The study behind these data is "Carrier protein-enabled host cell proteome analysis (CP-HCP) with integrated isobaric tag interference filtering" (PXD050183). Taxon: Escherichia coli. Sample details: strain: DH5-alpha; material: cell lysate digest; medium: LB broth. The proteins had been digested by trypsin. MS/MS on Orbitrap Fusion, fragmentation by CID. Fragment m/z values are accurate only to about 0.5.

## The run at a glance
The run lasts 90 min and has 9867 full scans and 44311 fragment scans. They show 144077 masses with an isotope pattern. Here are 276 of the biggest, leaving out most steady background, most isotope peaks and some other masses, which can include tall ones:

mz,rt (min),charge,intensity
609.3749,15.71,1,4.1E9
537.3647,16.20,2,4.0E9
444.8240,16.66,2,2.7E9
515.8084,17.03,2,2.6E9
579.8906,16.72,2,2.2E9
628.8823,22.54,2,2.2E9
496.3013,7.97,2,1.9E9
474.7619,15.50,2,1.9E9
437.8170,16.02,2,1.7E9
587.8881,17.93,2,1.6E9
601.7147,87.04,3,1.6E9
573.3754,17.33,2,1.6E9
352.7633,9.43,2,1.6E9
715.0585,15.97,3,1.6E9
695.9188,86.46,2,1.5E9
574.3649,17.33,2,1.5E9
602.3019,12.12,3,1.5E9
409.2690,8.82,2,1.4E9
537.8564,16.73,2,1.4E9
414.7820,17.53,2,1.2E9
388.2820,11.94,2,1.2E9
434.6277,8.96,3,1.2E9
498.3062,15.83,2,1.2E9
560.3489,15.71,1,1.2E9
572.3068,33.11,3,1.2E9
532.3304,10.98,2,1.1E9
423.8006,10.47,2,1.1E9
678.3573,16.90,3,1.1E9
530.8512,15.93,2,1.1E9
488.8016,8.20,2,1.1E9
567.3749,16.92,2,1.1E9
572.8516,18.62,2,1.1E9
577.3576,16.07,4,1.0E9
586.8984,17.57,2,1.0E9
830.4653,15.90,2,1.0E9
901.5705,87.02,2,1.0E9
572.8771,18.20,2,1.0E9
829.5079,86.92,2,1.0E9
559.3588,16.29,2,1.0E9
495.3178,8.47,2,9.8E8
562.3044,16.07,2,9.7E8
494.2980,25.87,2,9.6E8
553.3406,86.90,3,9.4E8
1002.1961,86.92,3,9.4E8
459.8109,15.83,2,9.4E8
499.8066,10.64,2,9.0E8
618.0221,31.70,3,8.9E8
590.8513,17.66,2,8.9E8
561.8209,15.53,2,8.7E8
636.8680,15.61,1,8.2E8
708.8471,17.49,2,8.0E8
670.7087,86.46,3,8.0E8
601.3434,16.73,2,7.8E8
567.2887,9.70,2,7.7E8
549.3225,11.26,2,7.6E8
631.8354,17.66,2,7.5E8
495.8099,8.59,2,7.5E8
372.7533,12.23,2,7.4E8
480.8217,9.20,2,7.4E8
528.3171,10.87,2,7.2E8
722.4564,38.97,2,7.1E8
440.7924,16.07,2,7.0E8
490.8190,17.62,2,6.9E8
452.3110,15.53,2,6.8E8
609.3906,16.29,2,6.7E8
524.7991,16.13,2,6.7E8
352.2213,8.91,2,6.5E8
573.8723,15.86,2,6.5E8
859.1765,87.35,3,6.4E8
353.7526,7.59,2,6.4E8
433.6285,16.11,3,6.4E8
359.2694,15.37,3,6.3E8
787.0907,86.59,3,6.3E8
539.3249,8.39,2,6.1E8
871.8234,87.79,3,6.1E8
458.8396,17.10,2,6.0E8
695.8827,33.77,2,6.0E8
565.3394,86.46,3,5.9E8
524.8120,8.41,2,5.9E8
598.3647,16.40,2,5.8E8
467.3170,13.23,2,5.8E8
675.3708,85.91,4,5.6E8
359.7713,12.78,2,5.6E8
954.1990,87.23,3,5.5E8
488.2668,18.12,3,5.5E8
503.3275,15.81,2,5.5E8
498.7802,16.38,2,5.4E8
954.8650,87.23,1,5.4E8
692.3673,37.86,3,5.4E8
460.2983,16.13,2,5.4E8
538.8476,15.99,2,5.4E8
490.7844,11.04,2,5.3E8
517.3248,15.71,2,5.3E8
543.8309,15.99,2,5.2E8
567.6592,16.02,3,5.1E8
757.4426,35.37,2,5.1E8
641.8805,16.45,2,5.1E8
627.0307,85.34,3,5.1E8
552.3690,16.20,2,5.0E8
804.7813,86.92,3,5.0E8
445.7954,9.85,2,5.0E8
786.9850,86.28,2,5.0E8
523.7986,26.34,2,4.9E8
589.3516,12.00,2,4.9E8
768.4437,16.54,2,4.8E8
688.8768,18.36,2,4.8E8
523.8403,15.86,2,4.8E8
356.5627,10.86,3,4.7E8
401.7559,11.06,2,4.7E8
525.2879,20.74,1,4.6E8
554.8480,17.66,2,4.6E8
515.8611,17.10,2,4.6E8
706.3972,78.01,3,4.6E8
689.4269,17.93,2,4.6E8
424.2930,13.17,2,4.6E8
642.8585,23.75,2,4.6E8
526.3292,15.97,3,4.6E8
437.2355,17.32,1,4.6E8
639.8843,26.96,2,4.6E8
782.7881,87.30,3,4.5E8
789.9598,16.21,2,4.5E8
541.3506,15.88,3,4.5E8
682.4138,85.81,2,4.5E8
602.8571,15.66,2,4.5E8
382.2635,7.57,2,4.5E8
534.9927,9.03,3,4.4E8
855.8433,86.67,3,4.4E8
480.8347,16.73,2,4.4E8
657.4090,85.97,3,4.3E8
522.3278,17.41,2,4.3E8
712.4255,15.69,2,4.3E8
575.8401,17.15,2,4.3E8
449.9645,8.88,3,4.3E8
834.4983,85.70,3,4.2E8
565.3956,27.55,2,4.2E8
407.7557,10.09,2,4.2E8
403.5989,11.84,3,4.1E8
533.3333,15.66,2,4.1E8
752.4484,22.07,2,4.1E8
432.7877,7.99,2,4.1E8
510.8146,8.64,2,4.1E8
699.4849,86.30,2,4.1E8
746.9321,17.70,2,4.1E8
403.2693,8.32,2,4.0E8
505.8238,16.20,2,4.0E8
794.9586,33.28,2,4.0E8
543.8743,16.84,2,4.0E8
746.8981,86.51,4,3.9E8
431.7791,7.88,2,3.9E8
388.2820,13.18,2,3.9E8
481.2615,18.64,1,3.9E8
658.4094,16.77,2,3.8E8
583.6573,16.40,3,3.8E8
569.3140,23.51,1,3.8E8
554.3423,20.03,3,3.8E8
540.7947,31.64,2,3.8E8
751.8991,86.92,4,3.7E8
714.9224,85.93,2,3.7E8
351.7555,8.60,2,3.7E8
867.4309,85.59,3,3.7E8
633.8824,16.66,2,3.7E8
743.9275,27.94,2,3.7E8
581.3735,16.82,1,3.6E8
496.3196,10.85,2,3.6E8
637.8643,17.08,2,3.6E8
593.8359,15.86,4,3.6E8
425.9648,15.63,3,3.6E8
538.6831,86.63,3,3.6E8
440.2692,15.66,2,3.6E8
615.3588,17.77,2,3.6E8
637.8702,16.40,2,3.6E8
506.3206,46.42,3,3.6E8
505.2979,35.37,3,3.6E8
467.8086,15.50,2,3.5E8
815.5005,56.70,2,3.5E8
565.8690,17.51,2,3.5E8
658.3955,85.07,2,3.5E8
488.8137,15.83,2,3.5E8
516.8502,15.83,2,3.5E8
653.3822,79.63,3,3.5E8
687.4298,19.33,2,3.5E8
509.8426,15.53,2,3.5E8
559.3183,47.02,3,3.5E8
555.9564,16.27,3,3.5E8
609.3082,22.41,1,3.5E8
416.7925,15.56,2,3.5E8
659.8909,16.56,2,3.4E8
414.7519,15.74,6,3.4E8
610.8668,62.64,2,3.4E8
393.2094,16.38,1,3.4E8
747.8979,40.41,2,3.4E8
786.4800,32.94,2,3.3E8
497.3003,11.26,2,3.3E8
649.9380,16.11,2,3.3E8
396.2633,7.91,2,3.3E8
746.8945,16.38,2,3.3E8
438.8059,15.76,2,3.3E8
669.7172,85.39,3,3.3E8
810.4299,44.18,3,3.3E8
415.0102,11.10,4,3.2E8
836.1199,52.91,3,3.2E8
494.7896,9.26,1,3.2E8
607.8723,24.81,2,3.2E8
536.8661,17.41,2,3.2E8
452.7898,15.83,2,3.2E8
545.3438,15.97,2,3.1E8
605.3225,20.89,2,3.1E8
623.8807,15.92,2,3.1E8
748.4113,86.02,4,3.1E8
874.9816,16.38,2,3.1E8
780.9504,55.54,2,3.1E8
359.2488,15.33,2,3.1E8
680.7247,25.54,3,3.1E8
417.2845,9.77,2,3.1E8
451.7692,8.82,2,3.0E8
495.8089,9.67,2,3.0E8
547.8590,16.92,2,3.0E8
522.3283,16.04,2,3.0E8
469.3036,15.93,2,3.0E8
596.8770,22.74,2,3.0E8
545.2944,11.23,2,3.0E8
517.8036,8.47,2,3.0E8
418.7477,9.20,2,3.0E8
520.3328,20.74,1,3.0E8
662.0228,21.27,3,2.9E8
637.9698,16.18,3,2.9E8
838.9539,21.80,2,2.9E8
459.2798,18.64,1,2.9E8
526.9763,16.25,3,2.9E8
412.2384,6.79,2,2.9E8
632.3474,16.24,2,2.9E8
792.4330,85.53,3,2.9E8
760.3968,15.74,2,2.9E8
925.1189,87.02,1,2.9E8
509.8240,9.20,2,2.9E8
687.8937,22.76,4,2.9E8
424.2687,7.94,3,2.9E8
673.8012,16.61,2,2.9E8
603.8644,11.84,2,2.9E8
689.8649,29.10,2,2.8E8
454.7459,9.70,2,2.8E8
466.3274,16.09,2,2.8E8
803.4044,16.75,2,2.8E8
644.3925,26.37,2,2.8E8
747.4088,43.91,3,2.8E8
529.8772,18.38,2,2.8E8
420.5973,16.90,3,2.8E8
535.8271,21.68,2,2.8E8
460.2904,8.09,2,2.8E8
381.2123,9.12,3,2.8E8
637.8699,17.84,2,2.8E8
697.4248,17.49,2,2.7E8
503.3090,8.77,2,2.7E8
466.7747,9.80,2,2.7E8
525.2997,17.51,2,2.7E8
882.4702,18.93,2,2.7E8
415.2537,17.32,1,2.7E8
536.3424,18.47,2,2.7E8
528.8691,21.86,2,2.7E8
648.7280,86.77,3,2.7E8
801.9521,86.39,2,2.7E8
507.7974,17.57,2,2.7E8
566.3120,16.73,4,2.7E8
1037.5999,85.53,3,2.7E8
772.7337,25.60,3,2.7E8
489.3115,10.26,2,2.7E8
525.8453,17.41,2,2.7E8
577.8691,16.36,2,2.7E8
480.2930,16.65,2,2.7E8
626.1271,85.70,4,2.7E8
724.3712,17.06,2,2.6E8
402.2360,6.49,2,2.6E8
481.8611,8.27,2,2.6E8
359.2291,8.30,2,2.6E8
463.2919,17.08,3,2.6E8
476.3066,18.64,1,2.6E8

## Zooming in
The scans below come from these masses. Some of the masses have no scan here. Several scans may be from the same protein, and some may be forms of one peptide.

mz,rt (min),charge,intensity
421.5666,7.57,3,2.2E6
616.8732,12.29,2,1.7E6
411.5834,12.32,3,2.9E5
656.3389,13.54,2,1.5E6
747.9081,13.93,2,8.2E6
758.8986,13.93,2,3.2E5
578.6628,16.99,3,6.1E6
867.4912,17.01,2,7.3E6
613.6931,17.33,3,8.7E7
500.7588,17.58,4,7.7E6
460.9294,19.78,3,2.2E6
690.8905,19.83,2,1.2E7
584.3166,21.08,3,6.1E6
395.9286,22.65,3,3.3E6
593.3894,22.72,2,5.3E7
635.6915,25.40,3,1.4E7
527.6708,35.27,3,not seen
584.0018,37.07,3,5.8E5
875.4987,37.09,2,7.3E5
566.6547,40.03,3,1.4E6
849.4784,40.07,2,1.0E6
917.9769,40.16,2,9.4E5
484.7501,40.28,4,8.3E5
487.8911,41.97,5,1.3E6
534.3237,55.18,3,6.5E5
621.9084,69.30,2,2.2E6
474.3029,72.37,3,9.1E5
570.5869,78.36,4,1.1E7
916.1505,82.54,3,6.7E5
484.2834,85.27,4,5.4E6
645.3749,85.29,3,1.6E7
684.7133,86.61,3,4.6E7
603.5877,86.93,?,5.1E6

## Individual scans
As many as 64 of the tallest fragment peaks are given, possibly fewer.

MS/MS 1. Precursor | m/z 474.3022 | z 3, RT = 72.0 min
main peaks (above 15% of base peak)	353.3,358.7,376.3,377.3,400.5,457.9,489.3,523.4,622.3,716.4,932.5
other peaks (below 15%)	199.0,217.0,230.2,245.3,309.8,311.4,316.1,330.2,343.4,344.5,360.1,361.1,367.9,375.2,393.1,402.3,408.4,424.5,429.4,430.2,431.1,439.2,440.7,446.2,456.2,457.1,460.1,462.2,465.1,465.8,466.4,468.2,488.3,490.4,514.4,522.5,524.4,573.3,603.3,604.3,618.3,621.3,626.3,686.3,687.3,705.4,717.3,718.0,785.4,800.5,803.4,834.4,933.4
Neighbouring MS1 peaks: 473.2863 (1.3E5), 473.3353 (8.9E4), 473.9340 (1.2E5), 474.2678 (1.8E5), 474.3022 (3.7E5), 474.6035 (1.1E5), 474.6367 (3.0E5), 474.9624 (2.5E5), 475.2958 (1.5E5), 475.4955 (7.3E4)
Fragment matches: 376.3 = y1; 489.3 = y2; 618.3 = y3; 705.4 = y4; 353.3 = y4++; 393.1 = b1; 603.3 = b3; 716.4 = b4; 358.7 = b4++; 803.4 = b5; 402.3 = b5++; 932.5 = b6; 523.4 = b7++; 800.5 = y5-H2O; 785.4 = b5-H2O; 457.9 = b6-H2O++; 462.2 = a2; 377.3 = y1 isotope; 604.3 = b3 isotope; 717.3 = b4 isotope; 933.4 = b6 isotope
Ranking:
1. [TMT6plex]-YPLISELK[TMT6plex] | 0.99
Source protein: Bifunctional aldehyde-alcohol dehydrogenase AdhE (adhE, P0A9Q8)

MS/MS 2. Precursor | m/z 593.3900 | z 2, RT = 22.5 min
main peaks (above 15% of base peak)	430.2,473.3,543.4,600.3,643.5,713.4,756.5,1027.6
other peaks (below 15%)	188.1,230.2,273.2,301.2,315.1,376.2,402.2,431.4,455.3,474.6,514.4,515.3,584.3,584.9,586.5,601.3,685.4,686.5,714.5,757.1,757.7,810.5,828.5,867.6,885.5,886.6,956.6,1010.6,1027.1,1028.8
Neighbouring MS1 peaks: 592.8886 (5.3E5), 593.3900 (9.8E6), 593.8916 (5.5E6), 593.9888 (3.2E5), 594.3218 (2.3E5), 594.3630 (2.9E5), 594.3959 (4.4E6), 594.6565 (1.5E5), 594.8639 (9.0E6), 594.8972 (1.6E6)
Fragment matches: 376.2 = y1; 473.3 = y2; 586.5 = y3; 643.5 = y4; 756.5 = y5; 885.5 = y6; 301.2 = b1; 430.2 = b2; 543.4 = b3; 600.3 = b4; 713.4 = b5; 810.5 = b6; 455.3 = y2-H2O; 867.6 = y6-H2O; 273.2 = a1; 402.2 = a2; 515.3 = a3; 685.4 = a5; 584.3 = prec-H2O++; 601.3 = b4 isotope; 714.5 = b5 isotope; 886.6 = y6 isotope
Ranking:
1. [TMT6plex]-AELGIPK[TMT6plex] | 0.99
Source protein: Bifunctional aldehyde-alcohol dehydrogenase AdhE (adhE, P0A9Q8)

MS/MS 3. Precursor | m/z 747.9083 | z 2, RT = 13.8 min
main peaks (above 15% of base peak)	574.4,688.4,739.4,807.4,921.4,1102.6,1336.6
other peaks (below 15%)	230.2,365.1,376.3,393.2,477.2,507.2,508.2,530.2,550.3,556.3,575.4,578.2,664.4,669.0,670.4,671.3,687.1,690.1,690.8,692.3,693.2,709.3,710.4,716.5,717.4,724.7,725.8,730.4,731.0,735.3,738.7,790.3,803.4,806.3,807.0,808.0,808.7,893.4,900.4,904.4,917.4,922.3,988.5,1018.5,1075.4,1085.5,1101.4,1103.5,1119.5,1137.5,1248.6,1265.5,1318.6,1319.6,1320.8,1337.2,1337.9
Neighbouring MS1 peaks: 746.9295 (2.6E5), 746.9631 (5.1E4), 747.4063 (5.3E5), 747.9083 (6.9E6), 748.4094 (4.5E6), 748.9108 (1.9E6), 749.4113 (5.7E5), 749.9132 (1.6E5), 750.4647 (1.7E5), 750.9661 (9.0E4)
Fragment matches: 376.3 = y1; 477.2 = y2; 574.4 = y3; 688.4 = y4; 803.4 = y5; 917.4 = y6; 988.5 = y7; 1102.6 = y8; 393.2 = b1; 507.2 = b2; 578.2 = b3; 692.3 = b4; 807.4 = b5; 921.4 = b6; 1119.5 = b8; 670.4 = y4-H2O; 671.3 = y4-NH3; 1085.5 = y8-NH3; 790.3 = b5-NH3; 904.4 = b6-NH3; 550.3 = a3; 739.4 = prec-H2O++; 508.2 = b2 isotope; 575.4 = y3 isotope; 693.2 = b4 isotope; 922.3 = b6 isotope; 1103.5 = y8 isotope
Ranking:
1. [TMT6plex]-YNANDNPTK[TMT6plex] | 0.99
Source protein: Bifunctional aldehyde-alcohol dehydrogenase AdhE (adhE, P0A9Q8)

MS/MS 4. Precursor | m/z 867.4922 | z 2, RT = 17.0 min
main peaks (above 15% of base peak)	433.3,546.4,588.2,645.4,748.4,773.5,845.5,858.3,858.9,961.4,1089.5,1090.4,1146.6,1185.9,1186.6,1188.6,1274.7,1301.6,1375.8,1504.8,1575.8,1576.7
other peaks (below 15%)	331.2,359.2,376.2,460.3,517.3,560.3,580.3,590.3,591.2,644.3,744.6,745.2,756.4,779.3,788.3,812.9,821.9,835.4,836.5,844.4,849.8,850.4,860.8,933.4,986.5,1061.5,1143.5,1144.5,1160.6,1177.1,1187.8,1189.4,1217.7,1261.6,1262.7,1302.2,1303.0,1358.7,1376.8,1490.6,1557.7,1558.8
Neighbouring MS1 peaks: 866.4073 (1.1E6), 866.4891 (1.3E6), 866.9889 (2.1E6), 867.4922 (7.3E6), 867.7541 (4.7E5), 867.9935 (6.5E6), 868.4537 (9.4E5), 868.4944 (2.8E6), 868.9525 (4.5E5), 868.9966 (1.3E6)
Fragment matches: 376.2 = y1; 433.3 = y2; 546.4 = y3; 645.4 = y4; 773.5 = y5; 986.5 = y7; 1146.6 = y8; 1217.7 = y9; 1274.7 = y10; 1375.8 = y11; 359.2 = b1; 460.3 = b2; 517.3 = b3; 588.2 = b4; 748.4 = b5; 961.4 = b7; 1089.5 = b8; 1188.6 = b9; 1301.6 = b10; 1358.7 = b11; 756.4 = y5-NH3; 844.4 = b6-H2O; 331.2 = a1; 560.3 = a4; 933.4 = a7; 1061.5 = a8; 1160.6 = a9; 858.9 = prec-H2O++; 1090.4 = b8 isotope; 1189.4 = b9 isotope; 1376.8 = y11 isotope
Ranking:
1. [TMT6plex]-ETGAC[Carbamidomethyl]NVQVIGK[TMT6plex] | 0.99
Source protein: RNA-binding protein YhbY (yhbY, P0AGK6)

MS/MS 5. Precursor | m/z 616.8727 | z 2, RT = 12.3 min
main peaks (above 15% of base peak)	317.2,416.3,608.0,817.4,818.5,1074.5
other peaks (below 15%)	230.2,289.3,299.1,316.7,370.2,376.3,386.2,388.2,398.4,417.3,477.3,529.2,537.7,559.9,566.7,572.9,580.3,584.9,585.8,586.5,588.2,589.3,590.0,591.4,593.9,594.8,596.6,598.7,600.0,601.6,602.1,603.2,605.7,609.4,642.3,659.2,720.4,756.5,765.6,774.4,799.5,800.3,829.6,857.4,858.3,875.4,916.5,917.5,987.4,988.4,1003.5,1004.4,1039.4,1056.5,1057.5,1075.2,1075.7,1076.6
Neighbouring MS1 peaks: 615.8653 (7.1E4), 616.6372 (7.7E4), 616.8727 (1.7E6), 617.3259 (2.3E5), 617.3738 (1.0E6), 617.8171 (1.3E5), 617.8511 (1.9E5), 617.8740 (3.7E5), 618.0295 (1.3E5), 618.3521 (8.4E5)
Fragment matches: 376.3 = y1; 477.3 = y2; 591.4 = y3; 720.4 = y4; 817.4 = y5; 916.5 = y6; 317.2 = b1; 416.3 = b2; 642.3 = b4; 756.5 = b5; 857.4 = b6; 289.3 = a1; 388.2 = a2; 608.0 = prec-H2O++; 417.3 = b2 isotope; 818.5 = y5 isotope; 858.3 = b6 isotope; 917.5 = y6 isotope
Ranking:
1. [TMT6plex]-SVPENTK[TMT6plex] | 0.99
Source protein: Bifunctional aldehyde-alcohol dehydrogenase AdhE (adhE, P0A9Q8)

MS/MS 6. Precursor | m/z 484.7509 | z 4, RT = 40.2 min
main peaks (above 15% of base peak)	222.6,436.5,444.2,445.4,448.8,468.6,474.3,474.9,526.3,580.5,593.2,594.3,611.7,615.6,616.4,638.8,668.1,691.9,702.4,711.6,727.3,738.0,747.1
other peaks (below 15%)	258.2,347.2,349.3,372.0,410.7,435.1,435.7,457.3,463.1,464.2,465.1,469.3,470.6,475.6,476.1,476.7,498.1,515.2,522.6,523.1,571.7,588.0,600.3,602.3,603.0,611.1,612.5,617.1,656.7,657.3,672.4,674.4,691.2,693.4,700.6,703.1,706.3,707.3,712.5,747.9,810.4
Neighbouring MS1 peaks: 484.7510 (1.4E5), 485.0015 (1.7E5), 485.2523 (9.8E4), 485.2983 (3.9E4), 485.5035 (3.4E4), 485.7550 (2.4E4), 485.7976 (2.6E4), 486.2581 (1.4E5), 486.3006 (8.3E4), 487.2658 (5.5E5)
Fragment matches: 347.2 = y3; 444.2 = y4; 222.6 = y4++; 515.2 = y5; 258.2 = y5++; 602.3 = y6; 580.5 = y11++; 615.6 = y12++; 672.4 = y13++; 448.8 = y13+++; 464.2 = b2; 593.2 = b3; 706.3 = b4; 526.3 = b7++; 611.7 = b9++; 668.1 = b10++; 711.6 = b11++; 747.1 = b12++; 498.1 = y5-NH3; 702.4 = b11-H2O++; 738.0 = b12-H2O++; 594.3 = b3 isotope
Ranking:
1. [TMT6plex]-YAEIADHLGLSAPGDR and a sodium ion in place of a proton (+21.982 Da), position not fixed by the fragments | 0.90
Source protein: Bifunctional aldehyde-alcohol dehydrogenase AdhE (adhE, P0A9Q8)

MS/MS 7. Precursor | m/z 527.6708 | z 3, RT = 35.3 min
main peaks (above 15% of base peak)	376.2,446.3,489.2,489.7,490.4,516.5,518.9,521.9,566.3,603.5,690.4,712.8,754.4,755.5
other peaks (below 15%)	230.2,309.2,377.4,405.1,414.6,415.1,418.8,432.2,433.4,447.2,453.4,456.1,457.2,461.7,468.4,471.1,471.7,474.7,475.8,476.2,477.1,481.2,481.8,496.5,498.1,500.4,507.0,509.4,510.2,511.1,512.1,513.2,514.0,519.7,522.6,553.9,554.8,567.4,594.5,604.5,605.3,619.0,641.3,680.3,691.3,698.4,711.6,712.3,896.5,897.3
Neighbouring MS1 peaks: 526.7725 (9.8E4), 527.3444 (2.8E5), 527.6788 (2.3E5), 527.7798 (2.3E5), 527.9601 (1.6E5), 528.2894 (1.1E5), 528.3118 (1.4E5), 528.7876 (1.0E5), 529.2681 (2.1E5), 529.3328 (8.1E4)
Fragment matches: 376.2 = y1; 690.4 = y5; 414.6 = y6++; 754.4 = b5; 446.3 = b6++; 489.7 = b7++; 553.9 = b9++; 516.5 = b8-H2O++; 500.4 = a3; 603.5 = y4 or b10++; 521.9 = prec-H2O+++; 691.3 = y5 isotope; 755.5 = b5 isotope
Ranking:
1. [TMT6plex]-ALNLLHSAGVK[TMT6plex] | 0.99
Source protein: Tol-Pal system protein TolR (tolR, P0ABV8)

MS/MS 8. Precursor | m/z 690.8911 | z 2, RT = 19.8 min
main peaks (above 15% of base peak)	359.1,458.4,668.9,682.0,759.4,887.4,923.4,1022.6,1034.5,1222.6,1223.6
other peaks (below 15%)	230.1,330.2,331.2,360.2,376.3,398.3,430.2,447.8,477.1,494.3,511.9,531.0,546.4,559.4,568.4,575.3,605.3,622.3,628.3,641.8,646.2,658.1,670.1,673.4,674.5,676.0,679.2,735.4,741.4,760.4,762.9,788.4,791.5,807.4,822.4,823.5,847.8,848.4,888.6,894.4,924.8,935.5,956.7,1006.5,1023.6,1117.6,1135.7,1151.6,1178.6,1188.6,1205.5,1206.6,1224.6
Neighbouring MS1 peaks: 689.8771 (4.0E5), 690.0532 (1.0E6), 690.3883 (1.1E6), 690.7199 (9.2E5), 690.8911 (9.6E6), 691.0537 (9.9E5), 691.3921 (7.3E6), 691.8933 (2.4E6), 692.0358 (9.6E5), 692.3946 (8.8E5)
Fragment matches: 494.3 = y4; 622.3 = y5; 735.4 = y6; 822.4 = y7; 923.4 = y8; 1022.6 = y9; 511.9 = y9++; 359.1 = b1; 458.4 = b2; 559.4 = b3; 646.2 = b4; 759.4 = b5; 887.4 = b6; 1034.5 = b7; 1135.7 = b8; 1206.6 = b9; 330.2 = y3-NH3; 477.1 = y4-NH3; 605.3 = y5-NH3; 628.3 = b4-H2O; 741.4 = b5-H2O; 1117.6 = b8-H2O; 1188.6 = b9-H2O; 331.2 = a1; 430.2 = a2; 1006.5 = a7; 1178.6 = a9; 682.0 = prec-H2O++; 360.2 = b1 isotope; 760.4 = b5 isotope; 823.5 = y7 isotope; 888.6 = b6 isotope; 1023.6 = y9 isotope
Ranking:
1. [TMT6plex]-EVTSIQFTAR | 0.99
Source protein: Protein GnsB (gnsB, P77695)

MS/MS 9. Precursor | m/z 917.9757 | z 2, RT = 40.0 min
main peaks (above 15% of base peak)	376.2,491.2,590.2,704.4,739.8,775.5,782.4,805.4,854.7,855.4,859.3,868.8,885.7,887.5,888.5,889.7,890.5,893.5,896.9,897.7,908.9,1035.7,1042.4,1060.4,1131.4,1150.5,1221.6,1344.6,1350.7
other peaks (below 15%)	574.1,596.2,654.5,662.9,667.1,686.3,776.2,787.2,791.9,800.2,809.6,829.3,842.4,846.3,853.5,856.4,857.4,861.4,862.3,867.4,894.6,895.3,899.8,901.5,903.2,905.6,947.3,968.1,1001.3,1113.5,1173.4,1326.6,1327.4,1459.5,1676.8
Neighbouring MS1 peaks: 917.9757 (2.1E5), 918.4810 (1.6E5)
Fragment matches: 376.2 = y1; 491.2 = y2; 590.2 = y3; 704.4 = y4; 775.5 = y5; 888.5 = y6; 1035.7 = y7; 1150.5 = y8; 1221.6 = y9; 1350.7 = y10; 739.8 = y11++; 853.5 = y14++; 800.2 = b8; 947.3 = b9; 1060.4 = b10; 1131.4 = b11; 1344.6 = b13; 1459.5 = b14; 686.3 = y4-H2O; 596.2 = b6-H2O; 782.4 = b8-H2O; 1042.4 = b10-H2O; 1113.5 = b11-H2O; 1326.6 = b13-H2O; 908.9 = prec-H2O++; 889.7 = y6 isotope
Ranking:
1. EAGVQEADFLANVDK[TMT6plex] | 0.99
Source protein: Bifunctional aldehyde-alcohol dehydrogenase AdhE (adhE, P0A9Q8)

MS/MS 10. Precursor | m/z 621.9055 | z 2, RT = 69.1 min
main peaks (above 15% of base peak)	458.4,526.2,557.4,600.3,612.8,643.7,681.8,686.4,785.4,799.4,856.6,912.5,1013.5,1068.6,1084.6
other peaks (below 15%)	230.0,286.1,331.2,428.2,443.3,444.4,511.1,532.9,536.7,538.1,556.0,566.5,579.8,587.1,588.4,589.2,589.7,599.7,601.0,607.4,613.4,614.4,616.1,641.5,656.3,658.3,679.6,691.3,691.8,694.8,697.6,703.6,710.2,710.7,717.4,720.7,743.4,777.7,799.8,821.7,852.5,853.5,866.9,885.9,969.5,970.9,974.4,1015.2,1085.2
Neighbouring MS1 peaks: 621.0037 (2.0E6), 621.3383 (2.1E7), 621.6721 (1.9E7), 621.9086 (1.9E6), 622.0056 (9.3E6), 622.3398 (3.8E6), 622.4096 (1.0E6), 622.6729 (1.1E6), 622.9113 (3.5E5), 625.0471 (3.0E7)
Fragment matches: 458.4 = y4; 587.1 = y5; 686.4 = y6; 799.4 = y7; 912.5 = y8; 331.2 = b1; 444.4 = b2; 557.4 = b3; 656.3 = b4; 785.4 = b5; 856.6 = b6; 969.5 = b7; 1068.6 = b8; 612.8 = prec-H2O++
Ranking:
1. [TMT6plex]-TLIVEAIVR | 0.99
Source protein: RNA-binding protein YhbY (yhbY, P0AGK6)

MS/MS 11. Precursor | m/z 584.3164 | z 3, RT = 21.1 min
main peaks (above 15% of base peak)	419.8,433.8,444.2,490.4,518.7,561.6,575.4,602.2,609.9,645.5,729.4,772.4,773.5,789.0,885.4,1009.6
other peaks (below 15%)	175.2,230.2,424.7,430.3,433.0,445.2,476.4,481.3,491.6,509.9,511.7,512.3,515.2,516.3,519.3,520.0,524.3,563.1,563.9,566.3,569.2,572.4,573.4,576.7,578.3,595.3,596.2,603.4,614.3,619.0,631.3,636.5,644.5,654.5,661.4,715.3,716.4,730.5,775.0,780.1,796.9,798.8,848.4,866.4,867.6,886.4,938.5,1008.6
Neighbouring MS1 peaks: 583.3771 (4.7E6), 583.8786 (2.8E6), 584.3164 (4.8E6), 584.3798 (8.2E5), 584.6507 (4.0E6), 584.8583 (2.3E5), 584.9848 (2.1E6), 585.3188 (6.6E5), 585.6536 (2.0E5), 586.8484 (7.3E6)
Against scan 6, the neutral mass is about 185.05 Da lighter. Recurring here: that scan's y4, y5 and y6. Moved by the same mass, divided by the ion's charge: that scan's b7++ to 433.8 (b6++ here), b9++ to 518.7 (b8++ here), b10++ to 575.4 (b9++ here), b11++ to 619.0 (b10++ here), b12++ to 654.5 (b11++ here).
Fragment matches: 175.2 = y1; 444.2 = y4; 515.2 = y5; 602.2 = y6; 715.3 = y7; 772.4 = y8; 885.4 = y9; 511.7 = y10++; 569.2 = y11++; 661.4 = y13++; 430.3 = b2; 614.3 = b4; 729.4 = b5; 866.4 = b6; 433.8 = b6++; 490.4 = b7++; 518.7 = b8++; 575.4 = b9++; 619.0 = b10++; 654.5 = b11++; 789.0 = b14++; 848.4 = b6-H2O; 566.3 = b9-H2O++; 609.9 = b10-H2O++; 645.5 = b11-H2O++; 578.3 = prec-H2O+++; 445.2 = y4 isotope; 516.3 = y5 isotope; 603.4 = y6 isotope; 716.4 = y7 isotope; 730.5 = b5 isotope; 773.5 = y8 isotope; 867.6 = b6 isotope; 886.4 = y9 isotope
Ranking:
1. [TMT6plex]-AEIADHLGLSAPGDR | 0.99
Source protein: Bifunctional aldehyde-alcohol dehydrogenase AdhE (adhE, P0A9Q8)

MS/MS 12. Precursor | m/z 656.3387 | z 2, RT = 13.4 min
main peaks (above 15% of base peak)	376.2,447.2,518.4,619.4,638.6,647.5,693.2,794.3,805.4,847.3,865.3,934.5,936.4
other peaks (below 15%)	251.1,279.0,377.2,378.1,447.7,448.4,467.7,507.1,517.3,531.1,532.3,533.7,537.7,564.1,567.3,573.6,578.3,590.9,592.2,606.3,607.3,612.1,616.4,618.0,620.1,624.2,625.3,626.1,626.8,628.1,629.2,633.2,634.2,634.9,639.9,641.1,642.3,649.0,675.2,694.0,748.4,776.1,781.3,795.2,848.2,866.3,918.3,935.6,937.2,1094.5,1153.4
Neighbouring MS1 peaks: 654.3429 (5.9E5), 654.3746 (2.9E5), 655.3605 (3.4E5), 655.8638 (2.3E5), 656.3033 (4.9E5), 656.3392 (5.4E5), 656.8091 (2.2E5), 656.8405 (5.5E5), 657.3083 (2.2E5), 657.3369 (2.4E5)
Fragment matches: 376.2 = y1; 447.2 = y2; 518.4 = y3; 619.4 = y4; 748.4 = y5; 805.4 = y6; 934.5 = y7; 467.7 = y7++; 517.3 = y8++; 279.0 = b2; 378.1 = b3; 507.1 = b4; 693.2 = b6; 794.3 = b7; 865.3 = b8; 936.4 = b9; 675.2 = b6-H2O; 847.3 = b8-H2O; 918.3 = b9-H2O; 251.1 = a2; 647.5 = prec-H2O++; 377.2 = y1 isotope; 694.0 = b6 isotope; 795.2 = b7 isotope; 848.2 = b8-H2O isotope; 866.3 = b8 isotope; 935.6 = y7 isotope; 937.2 = b9 isotope
Ranking:
1. DYVEGETAAK[TMT6plex] | 0.99
Source protein: Bifunctional aldehyde-alcohol dehydrogenase AdhE (adhE, P0A9Q8)

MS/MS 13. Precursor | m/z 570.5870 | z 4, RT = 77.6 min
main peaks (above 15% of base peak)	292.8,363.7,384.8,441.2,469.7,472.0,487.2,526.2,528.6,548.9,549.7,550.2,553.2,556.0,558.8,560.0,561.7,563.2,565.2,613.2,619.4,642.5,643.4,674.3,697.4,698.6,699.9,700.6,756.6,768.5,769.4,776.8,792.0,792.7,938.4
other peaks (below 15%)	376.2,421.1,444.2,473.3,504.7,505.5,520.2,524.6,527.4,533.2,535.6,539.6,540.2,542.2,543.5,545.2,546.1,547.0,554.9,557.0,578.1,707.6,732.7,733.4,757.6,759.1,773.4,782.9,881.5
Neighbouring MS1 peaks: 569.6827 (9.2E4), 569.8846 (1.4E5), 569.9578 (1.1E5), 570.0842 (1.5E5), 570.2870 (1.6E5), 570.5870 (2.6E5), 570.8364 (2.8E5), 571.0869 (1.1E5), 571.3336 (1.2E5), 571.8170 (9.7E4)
Fragment matches: 472.0 = y6++; 578.1 = y8++; 642.5 = y9++; 699.9 = y10++; 756.6 = y11++; 792.0 = y12++; 487.2 = b3; 697.4 = b5; 768.5 = b6; 881.5 = b7; 563.2 = b9++; 528.6 = y12+++ or y7++; 769.4 = b6 isotope
Ranking:
1. [TMT6plex]-GSLPIALDEVITDGHK[TMT6plex]R | 0.99
Source protein: Bifunctional aldehyde-alcohol dehydrogenase AdhE (adhE, P0A9Q8)

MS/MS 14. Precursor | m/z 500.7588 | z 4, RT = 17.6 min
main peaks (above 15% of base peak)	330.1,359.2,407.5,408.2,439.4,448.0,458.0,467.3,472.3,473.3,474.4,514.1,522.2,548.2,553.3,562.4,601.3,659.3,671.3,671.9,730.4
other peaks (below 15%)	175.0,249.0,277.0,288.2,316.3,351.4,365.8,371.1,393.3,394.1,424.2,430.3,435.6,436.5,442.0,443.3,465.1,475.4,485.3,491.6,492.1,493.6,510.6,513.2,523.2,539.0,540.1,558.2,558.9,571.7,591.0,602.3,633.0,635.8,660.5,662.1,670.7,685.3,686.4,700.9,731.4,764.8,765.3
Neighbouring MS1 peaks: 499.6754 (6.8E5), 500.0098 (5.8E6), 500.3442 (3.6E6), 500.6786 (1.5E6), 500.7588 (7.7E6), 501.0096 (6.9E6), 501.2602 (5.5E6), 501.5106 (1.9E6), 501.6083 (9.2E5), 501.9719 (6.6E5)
Fragment matches: 288.2 = y2; 359.2 = y3; 472.3 = y4; 601.3 = y5; 730.4 = y6; 439.4 = y7++; 558.2 = y9++; 671.3 = y11++; 448.0 = y11+++; 393.3 = b1; 522.2 = b2; 659.3 = b3; 330.1 = b3++; 443.3 = b5++; 562.4 = b7++; 635.8 = b8++; 467.3 = b9+++; 764.8 = b10++; 548.2 = b11+++; 553.3 = b7-H2O++; 523.2 = b2 isotope; 602.3 = y5 isotope; 660.5 = b3 isotope; 731.4 = y6 isotope
Ranking:
1. [TMT6plex]-YEHPETHFEELALR | 0.99
Source protein: Bifunctional aldehyde-alcohol dehydrogenase AdhE (adhE, P0A9Q8)

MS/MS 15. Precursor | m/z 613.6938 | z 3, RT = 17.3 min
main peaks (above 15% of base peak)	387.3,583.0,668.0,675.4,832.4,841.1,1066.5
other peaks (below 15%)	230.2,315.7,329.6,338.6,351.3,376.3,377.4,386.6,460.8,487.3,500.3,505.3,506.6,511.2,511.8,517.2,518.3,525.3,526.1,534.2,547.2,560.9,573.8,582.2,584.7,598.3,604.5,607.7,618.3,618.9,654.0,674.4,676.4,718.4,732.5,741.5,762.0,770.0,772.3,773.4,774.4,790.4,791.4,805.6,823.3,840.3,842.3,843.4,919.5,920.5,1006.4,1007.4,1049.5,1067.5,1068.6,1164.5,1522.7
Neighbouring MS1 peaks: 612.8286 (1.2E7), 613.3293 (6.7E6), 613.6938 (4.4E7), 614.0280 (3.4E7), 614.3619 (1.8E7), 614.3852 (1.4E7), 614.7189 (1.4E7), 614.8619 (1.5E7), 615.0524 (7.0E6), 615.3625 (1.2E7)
Fragment matches: 376.3 = y1; 505.3 = y2; 604.5 = y3; 675.4 = y4; 790.4 = y5; 919.5 = y6; 1066.5 = y7; 534.2 = y7++; 770.0 = y9++; 387.3 = b3++; 1049.5 = b5; 583.0 = b6++; 618.3 = b7++; 668.0 = b8++; 732.5 = b9++; 582.2 = y8-H2O++; 607.7 = prec-H2O+++; 377.4 = y1 isotope; 676.4 = y4 isotope; 791.4 = y5 isotope; 1067.5 = y7 isotope
Ranking:
1. [TMT6plex]-AK[TMT6plex]DFEDAVEK[TMT6plex] | 0.99
Source protein: Bifunctional aldehyde-alcohol dehydrogenase AdhE (adhE, P0A9Q8)

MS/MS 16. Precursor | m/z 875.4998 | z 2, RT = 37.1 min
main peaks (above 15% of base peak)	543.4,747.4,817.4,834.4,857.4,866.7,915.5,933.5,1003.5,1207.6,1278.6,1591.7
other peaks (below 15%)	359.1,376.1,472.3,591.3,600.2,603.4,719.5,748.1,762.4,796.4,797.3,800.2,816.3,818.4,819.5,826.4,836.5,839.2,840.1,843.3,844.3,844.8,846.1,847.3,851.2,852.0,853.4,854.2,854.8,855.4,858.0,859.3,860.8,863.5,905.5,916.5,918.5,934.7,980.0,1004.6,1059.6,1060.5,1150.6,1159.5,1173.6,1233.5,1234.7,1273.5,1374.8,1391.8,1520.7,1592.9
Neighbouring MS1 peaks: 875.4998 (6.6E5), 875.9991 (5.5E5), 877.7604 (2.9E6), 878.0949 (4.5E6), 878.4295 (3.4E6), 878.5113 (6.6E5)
Compared with scan 5, the neutral mass is about 517.25 Da heavier. The peaks in common include that scan's y1, y3, y5 and y6. Moved by the same mass: scan 5's b1 to 834.4 (b6 here), b2 to 933.5 (b7 here), b4 to 1159.5 (b9 here), b5 to 1273.5 (b10 here).
Fragment matches: 376.1 = y1; 591.3 = y3; 817.4 = y5; 916.5 = y6; 1003.5 = y7; 1150.6 = y8; 1207.6 = y9; 1278.6 = y10; 1391.8 = y11; 359.1 = b1; 472.3 = b2; 543.4 = b3; 600.2 = b4; 747.4 = b5; 834.4 = b6; 933.5 = b7; 1159.5 = b9; 1273.5 = b10; 816.3 = b6-H2O; 915.5 = b7-H2O; 719.5 = a5; 905.5 = a7; 866.7 = prec-H2O++; 818.4 = y5 isotope; 934.7 = b7 isotope; 1004.6 = y7 isotope
Ranking:
1. [TMT6plex]-ELAGFSVPENTK[TMT6plex] | 0.99
Source protein: Bifunctional aldehyde-alcohol dehydrogenase AdhE (adhE, P0A9Q8)

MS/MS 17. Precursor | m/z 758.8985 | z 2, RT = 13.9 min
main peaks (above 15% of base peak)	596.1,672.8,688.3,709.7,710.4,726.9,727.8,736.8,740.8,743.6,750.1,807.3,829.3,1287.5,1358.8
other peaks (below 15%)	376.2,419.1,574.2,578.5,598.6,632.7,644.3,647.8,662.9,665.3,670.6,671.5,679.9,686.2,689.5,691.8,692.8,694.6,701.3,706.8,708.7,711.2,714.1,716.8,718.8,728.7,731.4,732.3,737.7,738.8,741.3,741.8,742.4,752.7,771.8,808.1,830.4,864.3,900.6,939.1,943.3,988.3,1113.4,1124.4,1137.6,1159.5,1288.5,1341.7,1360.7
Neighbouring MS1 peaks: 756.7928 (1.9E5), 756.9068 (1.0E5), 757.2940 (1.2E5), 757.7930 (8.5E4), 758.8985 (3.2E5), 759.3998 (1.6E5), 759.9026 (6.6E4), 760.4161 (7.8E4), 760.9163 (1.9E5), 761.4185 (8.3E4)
Against scan 3, the neutral mass is about 21.98 Da heavier. Shared peaks include that scan's y1, y3 and y4. Moved by the same mass: that scan's b5 to 829.3, b6 to 943.3.
Fragment matches: 376.2 = y1; 574.2 = y3; 688.3 = y4; 829.3 = b5; 943.3 = b6; 807.3 = y5-H2O; 1113.4 = a8; 1124.4 = y8 or b8-NH3; 750.1 = prec-H2O++; 689.5 = y4 isotope; 808.1 = y5-H2O isotope; 830.4 = b5 isotope
Ranking:
1. [TMT6plex]-YNANDNPTK[TMT6plex], carrying a sodium ion in place of a proton (+21.982 Da) at an undetermined site | 0.90
Source protein: Bifunctional aldehyde-alcohol dehydrogenase AdhE (adhE, P0A9Q8)

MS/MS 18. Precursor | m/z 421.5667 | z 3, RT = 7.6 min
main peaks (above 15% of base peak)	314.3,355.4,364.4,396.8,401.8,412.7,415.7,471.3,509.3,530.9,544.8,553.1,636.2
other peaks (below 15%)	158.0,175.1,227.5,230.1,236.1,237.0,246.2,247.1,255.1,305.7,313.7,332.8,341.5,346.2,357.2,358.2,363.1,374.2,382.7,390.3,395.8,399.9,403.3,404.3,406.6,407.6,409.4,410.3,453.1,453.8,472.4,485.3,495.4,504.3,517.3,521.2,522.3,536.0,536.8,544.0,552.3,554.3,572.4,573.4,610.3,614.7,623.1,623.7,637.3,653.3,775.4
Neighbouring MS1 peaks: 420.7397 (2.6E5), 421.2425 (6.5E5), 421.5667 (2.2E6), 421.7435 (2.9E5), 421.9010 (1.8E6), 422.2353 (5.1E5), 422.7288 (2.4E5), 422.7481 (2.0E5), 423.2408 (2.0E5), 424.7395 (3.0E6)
Fragment matches: 175.1 = y1; 246.2 = y2; 374.2 = y3; 471.3 = y4; 236.1 = y4++; 314.3 = y5++; 358.2 = b1; 521.2 = b2; 636.2 = b3; 396.8 = b4++; 509.3 = b6++; 544.8 = b7++; 357.2 = y3-NH3; 415.7 = prec-H2O+++; 472.4 = y4 isotope; 637.3 = b3 isotope
Ranking:
1. [TMT6plex]-QYDRPQAR | 0.99
Source protein: Bifunctional aldehyde-alcohol dehydrogenase AdhE (adhE, P0A9Q8)

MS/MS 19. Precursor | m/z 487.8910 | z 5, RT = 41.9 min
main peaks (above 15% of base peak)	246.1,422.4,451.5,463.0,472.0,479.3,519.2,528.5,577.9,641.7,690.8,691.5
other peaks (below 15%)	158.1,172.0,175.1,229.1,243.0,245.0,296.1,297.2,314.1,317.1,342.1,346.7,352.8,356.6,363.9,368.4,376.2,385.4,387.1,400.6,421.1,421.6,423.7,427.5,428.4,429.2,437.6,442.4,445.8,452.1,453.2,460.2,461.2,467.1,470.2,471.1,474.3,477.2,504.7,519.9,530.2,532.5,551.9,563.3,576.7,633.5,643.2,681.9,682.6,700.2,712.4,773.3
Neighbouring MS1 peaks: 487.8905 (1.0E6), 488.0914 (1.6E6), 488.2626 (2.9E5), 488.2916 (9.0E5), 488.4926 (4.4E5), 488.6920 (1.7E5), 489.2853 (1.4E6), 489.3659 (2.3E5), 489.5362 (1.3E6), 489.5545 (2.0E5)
Compared with scan 13, the neutral mass is about 156.10 Da heavier. Shared peaks include that scan's y6++, y8++ and y10++. Shifted by that mass, divided by the ion's charge: that scan's b9++ to 641.7 (b10++ here).
Fragment matches: 175.1 = y1; 472.0 = y6++; 577.9 = y8++; 700.2 = y10++; 467.1 = y10+++; 530.2 = b3; 427.5 = b6++; 463.0 = b7++; 576.7 = b9++; 641.7 = b10++; 528.5 = y12+++ or y7++; 690.8 = b11++ or y10-H2O++
Ranking:
1. [TMT6plex]-RGSLPIALDEVITDGHK[TMT6plex]R | 0.99
Source protein: Bifunctional aldehyde-alcohol dehydrogenase AdhE (adhE, P0A9Q8)

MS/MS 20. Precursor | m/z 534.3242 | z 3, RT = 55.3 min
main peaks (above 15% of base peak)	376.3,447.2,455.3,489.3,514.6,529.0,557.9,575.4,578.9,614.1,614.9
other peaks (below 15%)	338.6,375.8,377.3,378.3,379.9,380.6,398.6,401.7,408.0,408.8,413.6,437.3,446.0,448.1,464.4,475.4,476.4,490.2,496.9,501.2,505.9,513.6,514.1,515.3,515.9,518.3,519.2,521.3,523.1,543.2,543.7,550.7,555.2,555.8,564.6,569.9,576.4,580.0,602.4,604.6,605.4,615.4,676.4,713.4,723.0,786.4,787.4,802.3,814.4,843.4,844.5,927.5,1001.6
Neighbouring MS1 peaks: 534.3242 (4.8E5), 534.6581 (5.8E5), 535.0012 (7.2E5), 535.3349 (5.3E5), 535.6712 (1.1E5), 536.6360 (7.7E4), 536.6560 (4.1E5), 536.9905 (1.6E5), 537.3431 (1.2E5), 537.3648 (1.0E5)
Fragment matches: none
Ranking: none found

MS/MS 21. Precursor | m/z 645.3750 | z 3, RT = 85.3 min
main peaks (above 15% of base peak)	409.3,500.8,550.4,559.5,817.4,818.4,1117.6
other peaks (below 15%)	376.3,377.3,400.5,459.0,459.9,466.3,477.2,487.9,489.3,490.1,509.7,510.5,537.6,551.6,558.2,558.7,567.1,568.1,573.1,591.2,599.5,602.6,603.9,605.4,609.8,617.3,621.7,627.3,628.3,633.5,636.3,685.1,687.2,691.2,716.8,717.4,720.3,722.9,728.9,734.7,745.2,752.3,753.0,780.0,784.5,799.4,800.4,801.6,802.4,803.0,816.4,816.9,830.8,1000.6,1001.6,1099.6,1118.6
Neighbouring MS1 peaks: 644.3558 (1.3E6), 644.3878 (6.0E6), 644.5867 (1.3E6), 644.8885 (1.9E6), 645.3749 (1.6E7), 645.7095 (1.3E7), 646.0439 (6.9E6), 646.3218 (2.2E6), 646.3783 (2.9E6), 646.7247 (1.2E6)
Compared with scan 16, this peptide measures about 184.12 Da heavier. Shared peaks include that scan's y1, y3 and y5. Shifted by that mass: scan 16's b4 to 784.5 (b6 here), b7 to 1117.6 (b9 here).
Fragment matches: 376.3 = y1; 477.2 = y2; 591.2 = y3; 817.4 = y5; 409.3 = y5++; 784.5 = b6; 466.3 = b7++; 1117.6 = b9; 559.5 = b9++; 780.0 = b13++; 799.4 = y5-H2O; 1000.6 = b8-H2O; 500.8 = b8-H2O++; 550.4 = b9-H2O++; 377.3 = y1 isotope; 818.4 = y5 isotope; 1001.6 = b8-H2O isotope; 1118.6 = b9 isotope
Ranking:
1. [TMT6plex]-IAELAGFSVPENTK[TMT6plex] | 0.99
Source protein: Bifunctional aldehyde-alcohol dehydrogenase AdhE (adhE, P0A9Q8)

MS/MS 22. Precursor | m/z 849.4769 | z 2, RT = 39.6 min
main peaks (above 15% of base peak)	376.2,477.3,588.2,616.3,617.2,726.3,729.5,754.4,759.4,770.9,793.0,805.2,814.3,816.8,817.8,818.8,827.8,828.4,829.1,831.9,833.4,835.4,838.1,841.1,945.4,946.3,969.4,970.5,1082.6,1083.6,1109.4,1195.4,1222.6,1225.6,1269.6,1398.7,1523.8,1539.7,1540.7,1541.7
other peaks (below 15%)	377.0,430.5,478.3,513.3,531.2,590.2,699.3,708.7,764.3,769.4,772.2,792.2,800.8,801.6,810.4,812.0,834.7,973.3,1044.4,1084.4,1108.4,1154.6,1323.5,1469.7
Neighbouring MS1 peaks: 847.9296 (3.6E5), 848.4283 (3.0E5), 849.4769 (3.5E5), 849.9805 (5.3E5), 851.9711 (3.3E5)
Fragment matches: 376.2 = y1; 477.3 = y2; 590.2 = y3; 969.4 = y6; 1082.6 = y7; 699.3 = y10++; 430.5 = b2; 616.3 = b4; 729.5 = b5; 945.4 = b7; 1108.4 = b8; 588.2 = a4; 617.2 = b4 isotope
Ranking:
1. [TMT6plex]-AEADISEYITK[TMT6plex] | 0.99
Source protein: Protein GnsB (gnsB, P77695)

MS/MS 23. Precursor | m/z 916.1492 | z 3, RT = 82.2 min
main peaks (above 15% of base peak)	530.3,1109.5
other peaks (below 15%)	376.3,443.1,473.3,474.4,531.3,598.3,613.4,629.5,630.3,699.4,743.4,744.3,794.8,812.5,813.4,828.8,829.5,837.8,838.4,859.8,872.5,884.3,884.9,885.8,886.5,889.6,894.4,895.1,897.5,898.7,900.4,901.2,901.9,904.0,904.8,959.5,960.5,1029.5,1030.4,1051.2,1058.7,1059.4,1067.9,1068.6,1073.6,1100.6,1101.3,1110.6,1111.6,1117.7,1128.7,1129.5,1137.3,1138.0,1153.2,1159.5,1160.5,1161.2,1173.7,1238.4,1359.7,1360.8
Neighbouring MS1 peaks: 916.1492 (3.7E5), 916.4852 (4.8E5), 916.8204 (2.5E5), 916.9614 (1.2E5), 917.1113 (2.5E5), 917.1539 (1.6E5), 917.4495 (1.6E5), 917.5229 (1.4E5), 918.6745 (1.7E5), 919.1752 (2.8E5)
Fragment matches: 376.3 = y1; 473.3 = y2; 530.3 = y3; 629.5 = y4; 743.4 = y5; 872.5 = y6; 959.5 = y7; 1159.5 = y9; 598.3 = b4; 699.4 = b5; 812.5 = b6; 1029.5 = b8; 1173.7 = b10; 1359.7 = b11; 1109.5 = b20++; 1138.0 = b21++; 1068.6 = b9-H2O; 474.4 = y2 isotope; 531.3 = y3 isotope; 744.3 = y5 isotope; 813.4 = b6 isotope; 960.5 = y7 isotope; 1360.8 = b11 isotope
Ranking:
1. [TMT6plex]-APSLTLGC[Carbamidomethyl]GSWGGNSISENVGPK[TMT6plex] | 0.99
Source protein: Bifunctional aldehyde-alcohol dehydrogenase AdhE (adhE, P0A9Q8)

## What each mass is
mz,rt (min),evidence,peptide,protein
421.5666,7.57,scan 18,[TMT6plex]-QYDRPQAR,adhE
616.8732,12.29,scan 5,[TMT6plex]-SVPENTK[TMT6plex],adhE
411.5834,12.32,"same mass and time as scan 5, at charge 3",[TMT6plex]-SVPENTK[TMT6plex],adhE
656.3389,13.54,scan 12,DYVEGETAAK[TMT6plex],adhE
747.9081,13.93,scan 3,[TMT6plex]-YNANDNPTK[TMT6plex],adhE
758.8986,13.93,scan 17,"[TMT6plex]-YNANDNPTK[TMT6plex] and a sodium ion in place of a proton (+21.982 Da), position not fixed by the fragments",adhE
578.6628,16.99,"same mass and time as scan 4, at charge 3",[TMT6plex]-ETGAC[Carbamidomethyl]NVQVIGK[TMT6plex],yhbY
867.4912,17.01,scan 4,[TMT6plex]-ETGAC[Carbamidomethyl]NVQVIGK[TMT6plex],yhbY
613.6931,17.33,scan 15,[TMT6plex]-AK[TMT6plex]DFEDAVEK[TMT6plex],adhE
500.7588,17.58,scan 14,[TMT6plex]-YEHPETHFEELALR,adhE
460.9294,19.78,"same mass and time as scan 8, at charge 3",[TMT6plex]-EVTSIQFTAR,gnsB
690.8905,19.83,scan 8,[TMT6plex]-EVTSIQFTAR,gnsB
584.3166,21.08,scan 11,[TMT6plex]-AEIADHLGLSAPGDR,adhE
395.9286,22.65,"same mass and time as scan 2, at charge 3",[TMT6plex]-AELGIPK[TMT6plex],adhE
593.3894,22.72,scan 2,[TMT6plex]-AELGIPK[TMT6plex],adhE
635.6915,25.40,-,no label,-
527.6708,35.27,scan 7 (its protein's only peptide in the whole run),[TMT6plex]-ALNLLHSAGVK[TMT6plex],tolR (rests on one peptide)
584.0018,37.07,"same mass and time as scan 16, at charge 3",[TMT6plex]-ELAGFSVPENTK[TMT6plex],adhE
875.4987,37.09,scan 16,[TMT6plex]-ELAGFSVPENTK[TMT6plex],adhE
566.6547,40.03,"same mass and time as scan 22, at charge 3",[TMT6plex]-AEADISEYITK[TMT6plex],gnsB
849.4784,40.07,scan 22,[TMT6plex]-AEADISEYITK[TMT6plex],gnsB
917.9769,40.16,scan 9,EAGVQEADFLANVDK[TMT6plex],adhE
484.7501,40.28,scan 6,[TMT6plex]-YAEIADHLGLSAPGDR with a sodium ion in place of a proton (+21.982 Da); the site is not settled,adhE
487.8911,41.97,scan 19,[TMT6plex]-RGSLPIALDEVITDGHK[TMT6plex]R,adhE
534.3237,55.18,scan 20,no label,-
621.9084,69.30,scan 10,[TMT6plex]-TLIVEAIVR,yhbY
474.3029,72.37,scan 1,[TMT6plex]-YPLISELK[TMT6plex],adhE
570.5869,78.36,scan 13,[TMT6plex]-GSLPIALDEVITDGHK[TMT6plex]R,adhE
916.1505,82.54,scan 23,[TMT6plex]-APSLTLGC[Carbamidomethyl]GSWGGNSISENVGPK[TMT6plex],adhE
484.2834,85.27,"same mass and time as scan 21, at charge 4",[TMT6plex]-IAELAGFSVPENTK[TMT6plex],adhE
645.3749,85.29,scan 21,[TMT6plex]-IAELAGFSVPENTK[TMT6plex],adhE
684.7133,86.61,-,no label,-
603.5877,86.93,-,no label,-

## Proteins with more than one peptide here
- Scans 1, 2, 3, 5, 6, 9, 11, 12, 13, 14, 15, 16, 17, 18, 19, 21 and 23: 16 peptides of Bifunctional aldehyde-alcohol dehydrogenase AdhE (adhE, P0A9Q8). These scans cover residues 304-317, 346-355, 414-436, 464-481, 559-572, 751-759, 765-772, 775-790, 807-813, 817-831, 848-855 and 866-875 of its 891 residues.
- Scans 4 and 10: 2 peptides of RNA-binding protein YhbY (yhbY, P0AGK6). These scans cover residues 60-80 of its 97 residues.
- Scans 8 and 22: 2 peptides of Protein GnsB (gnsB, P77695). These scans cover residues 10-20 and 32-41 of its 57 residues.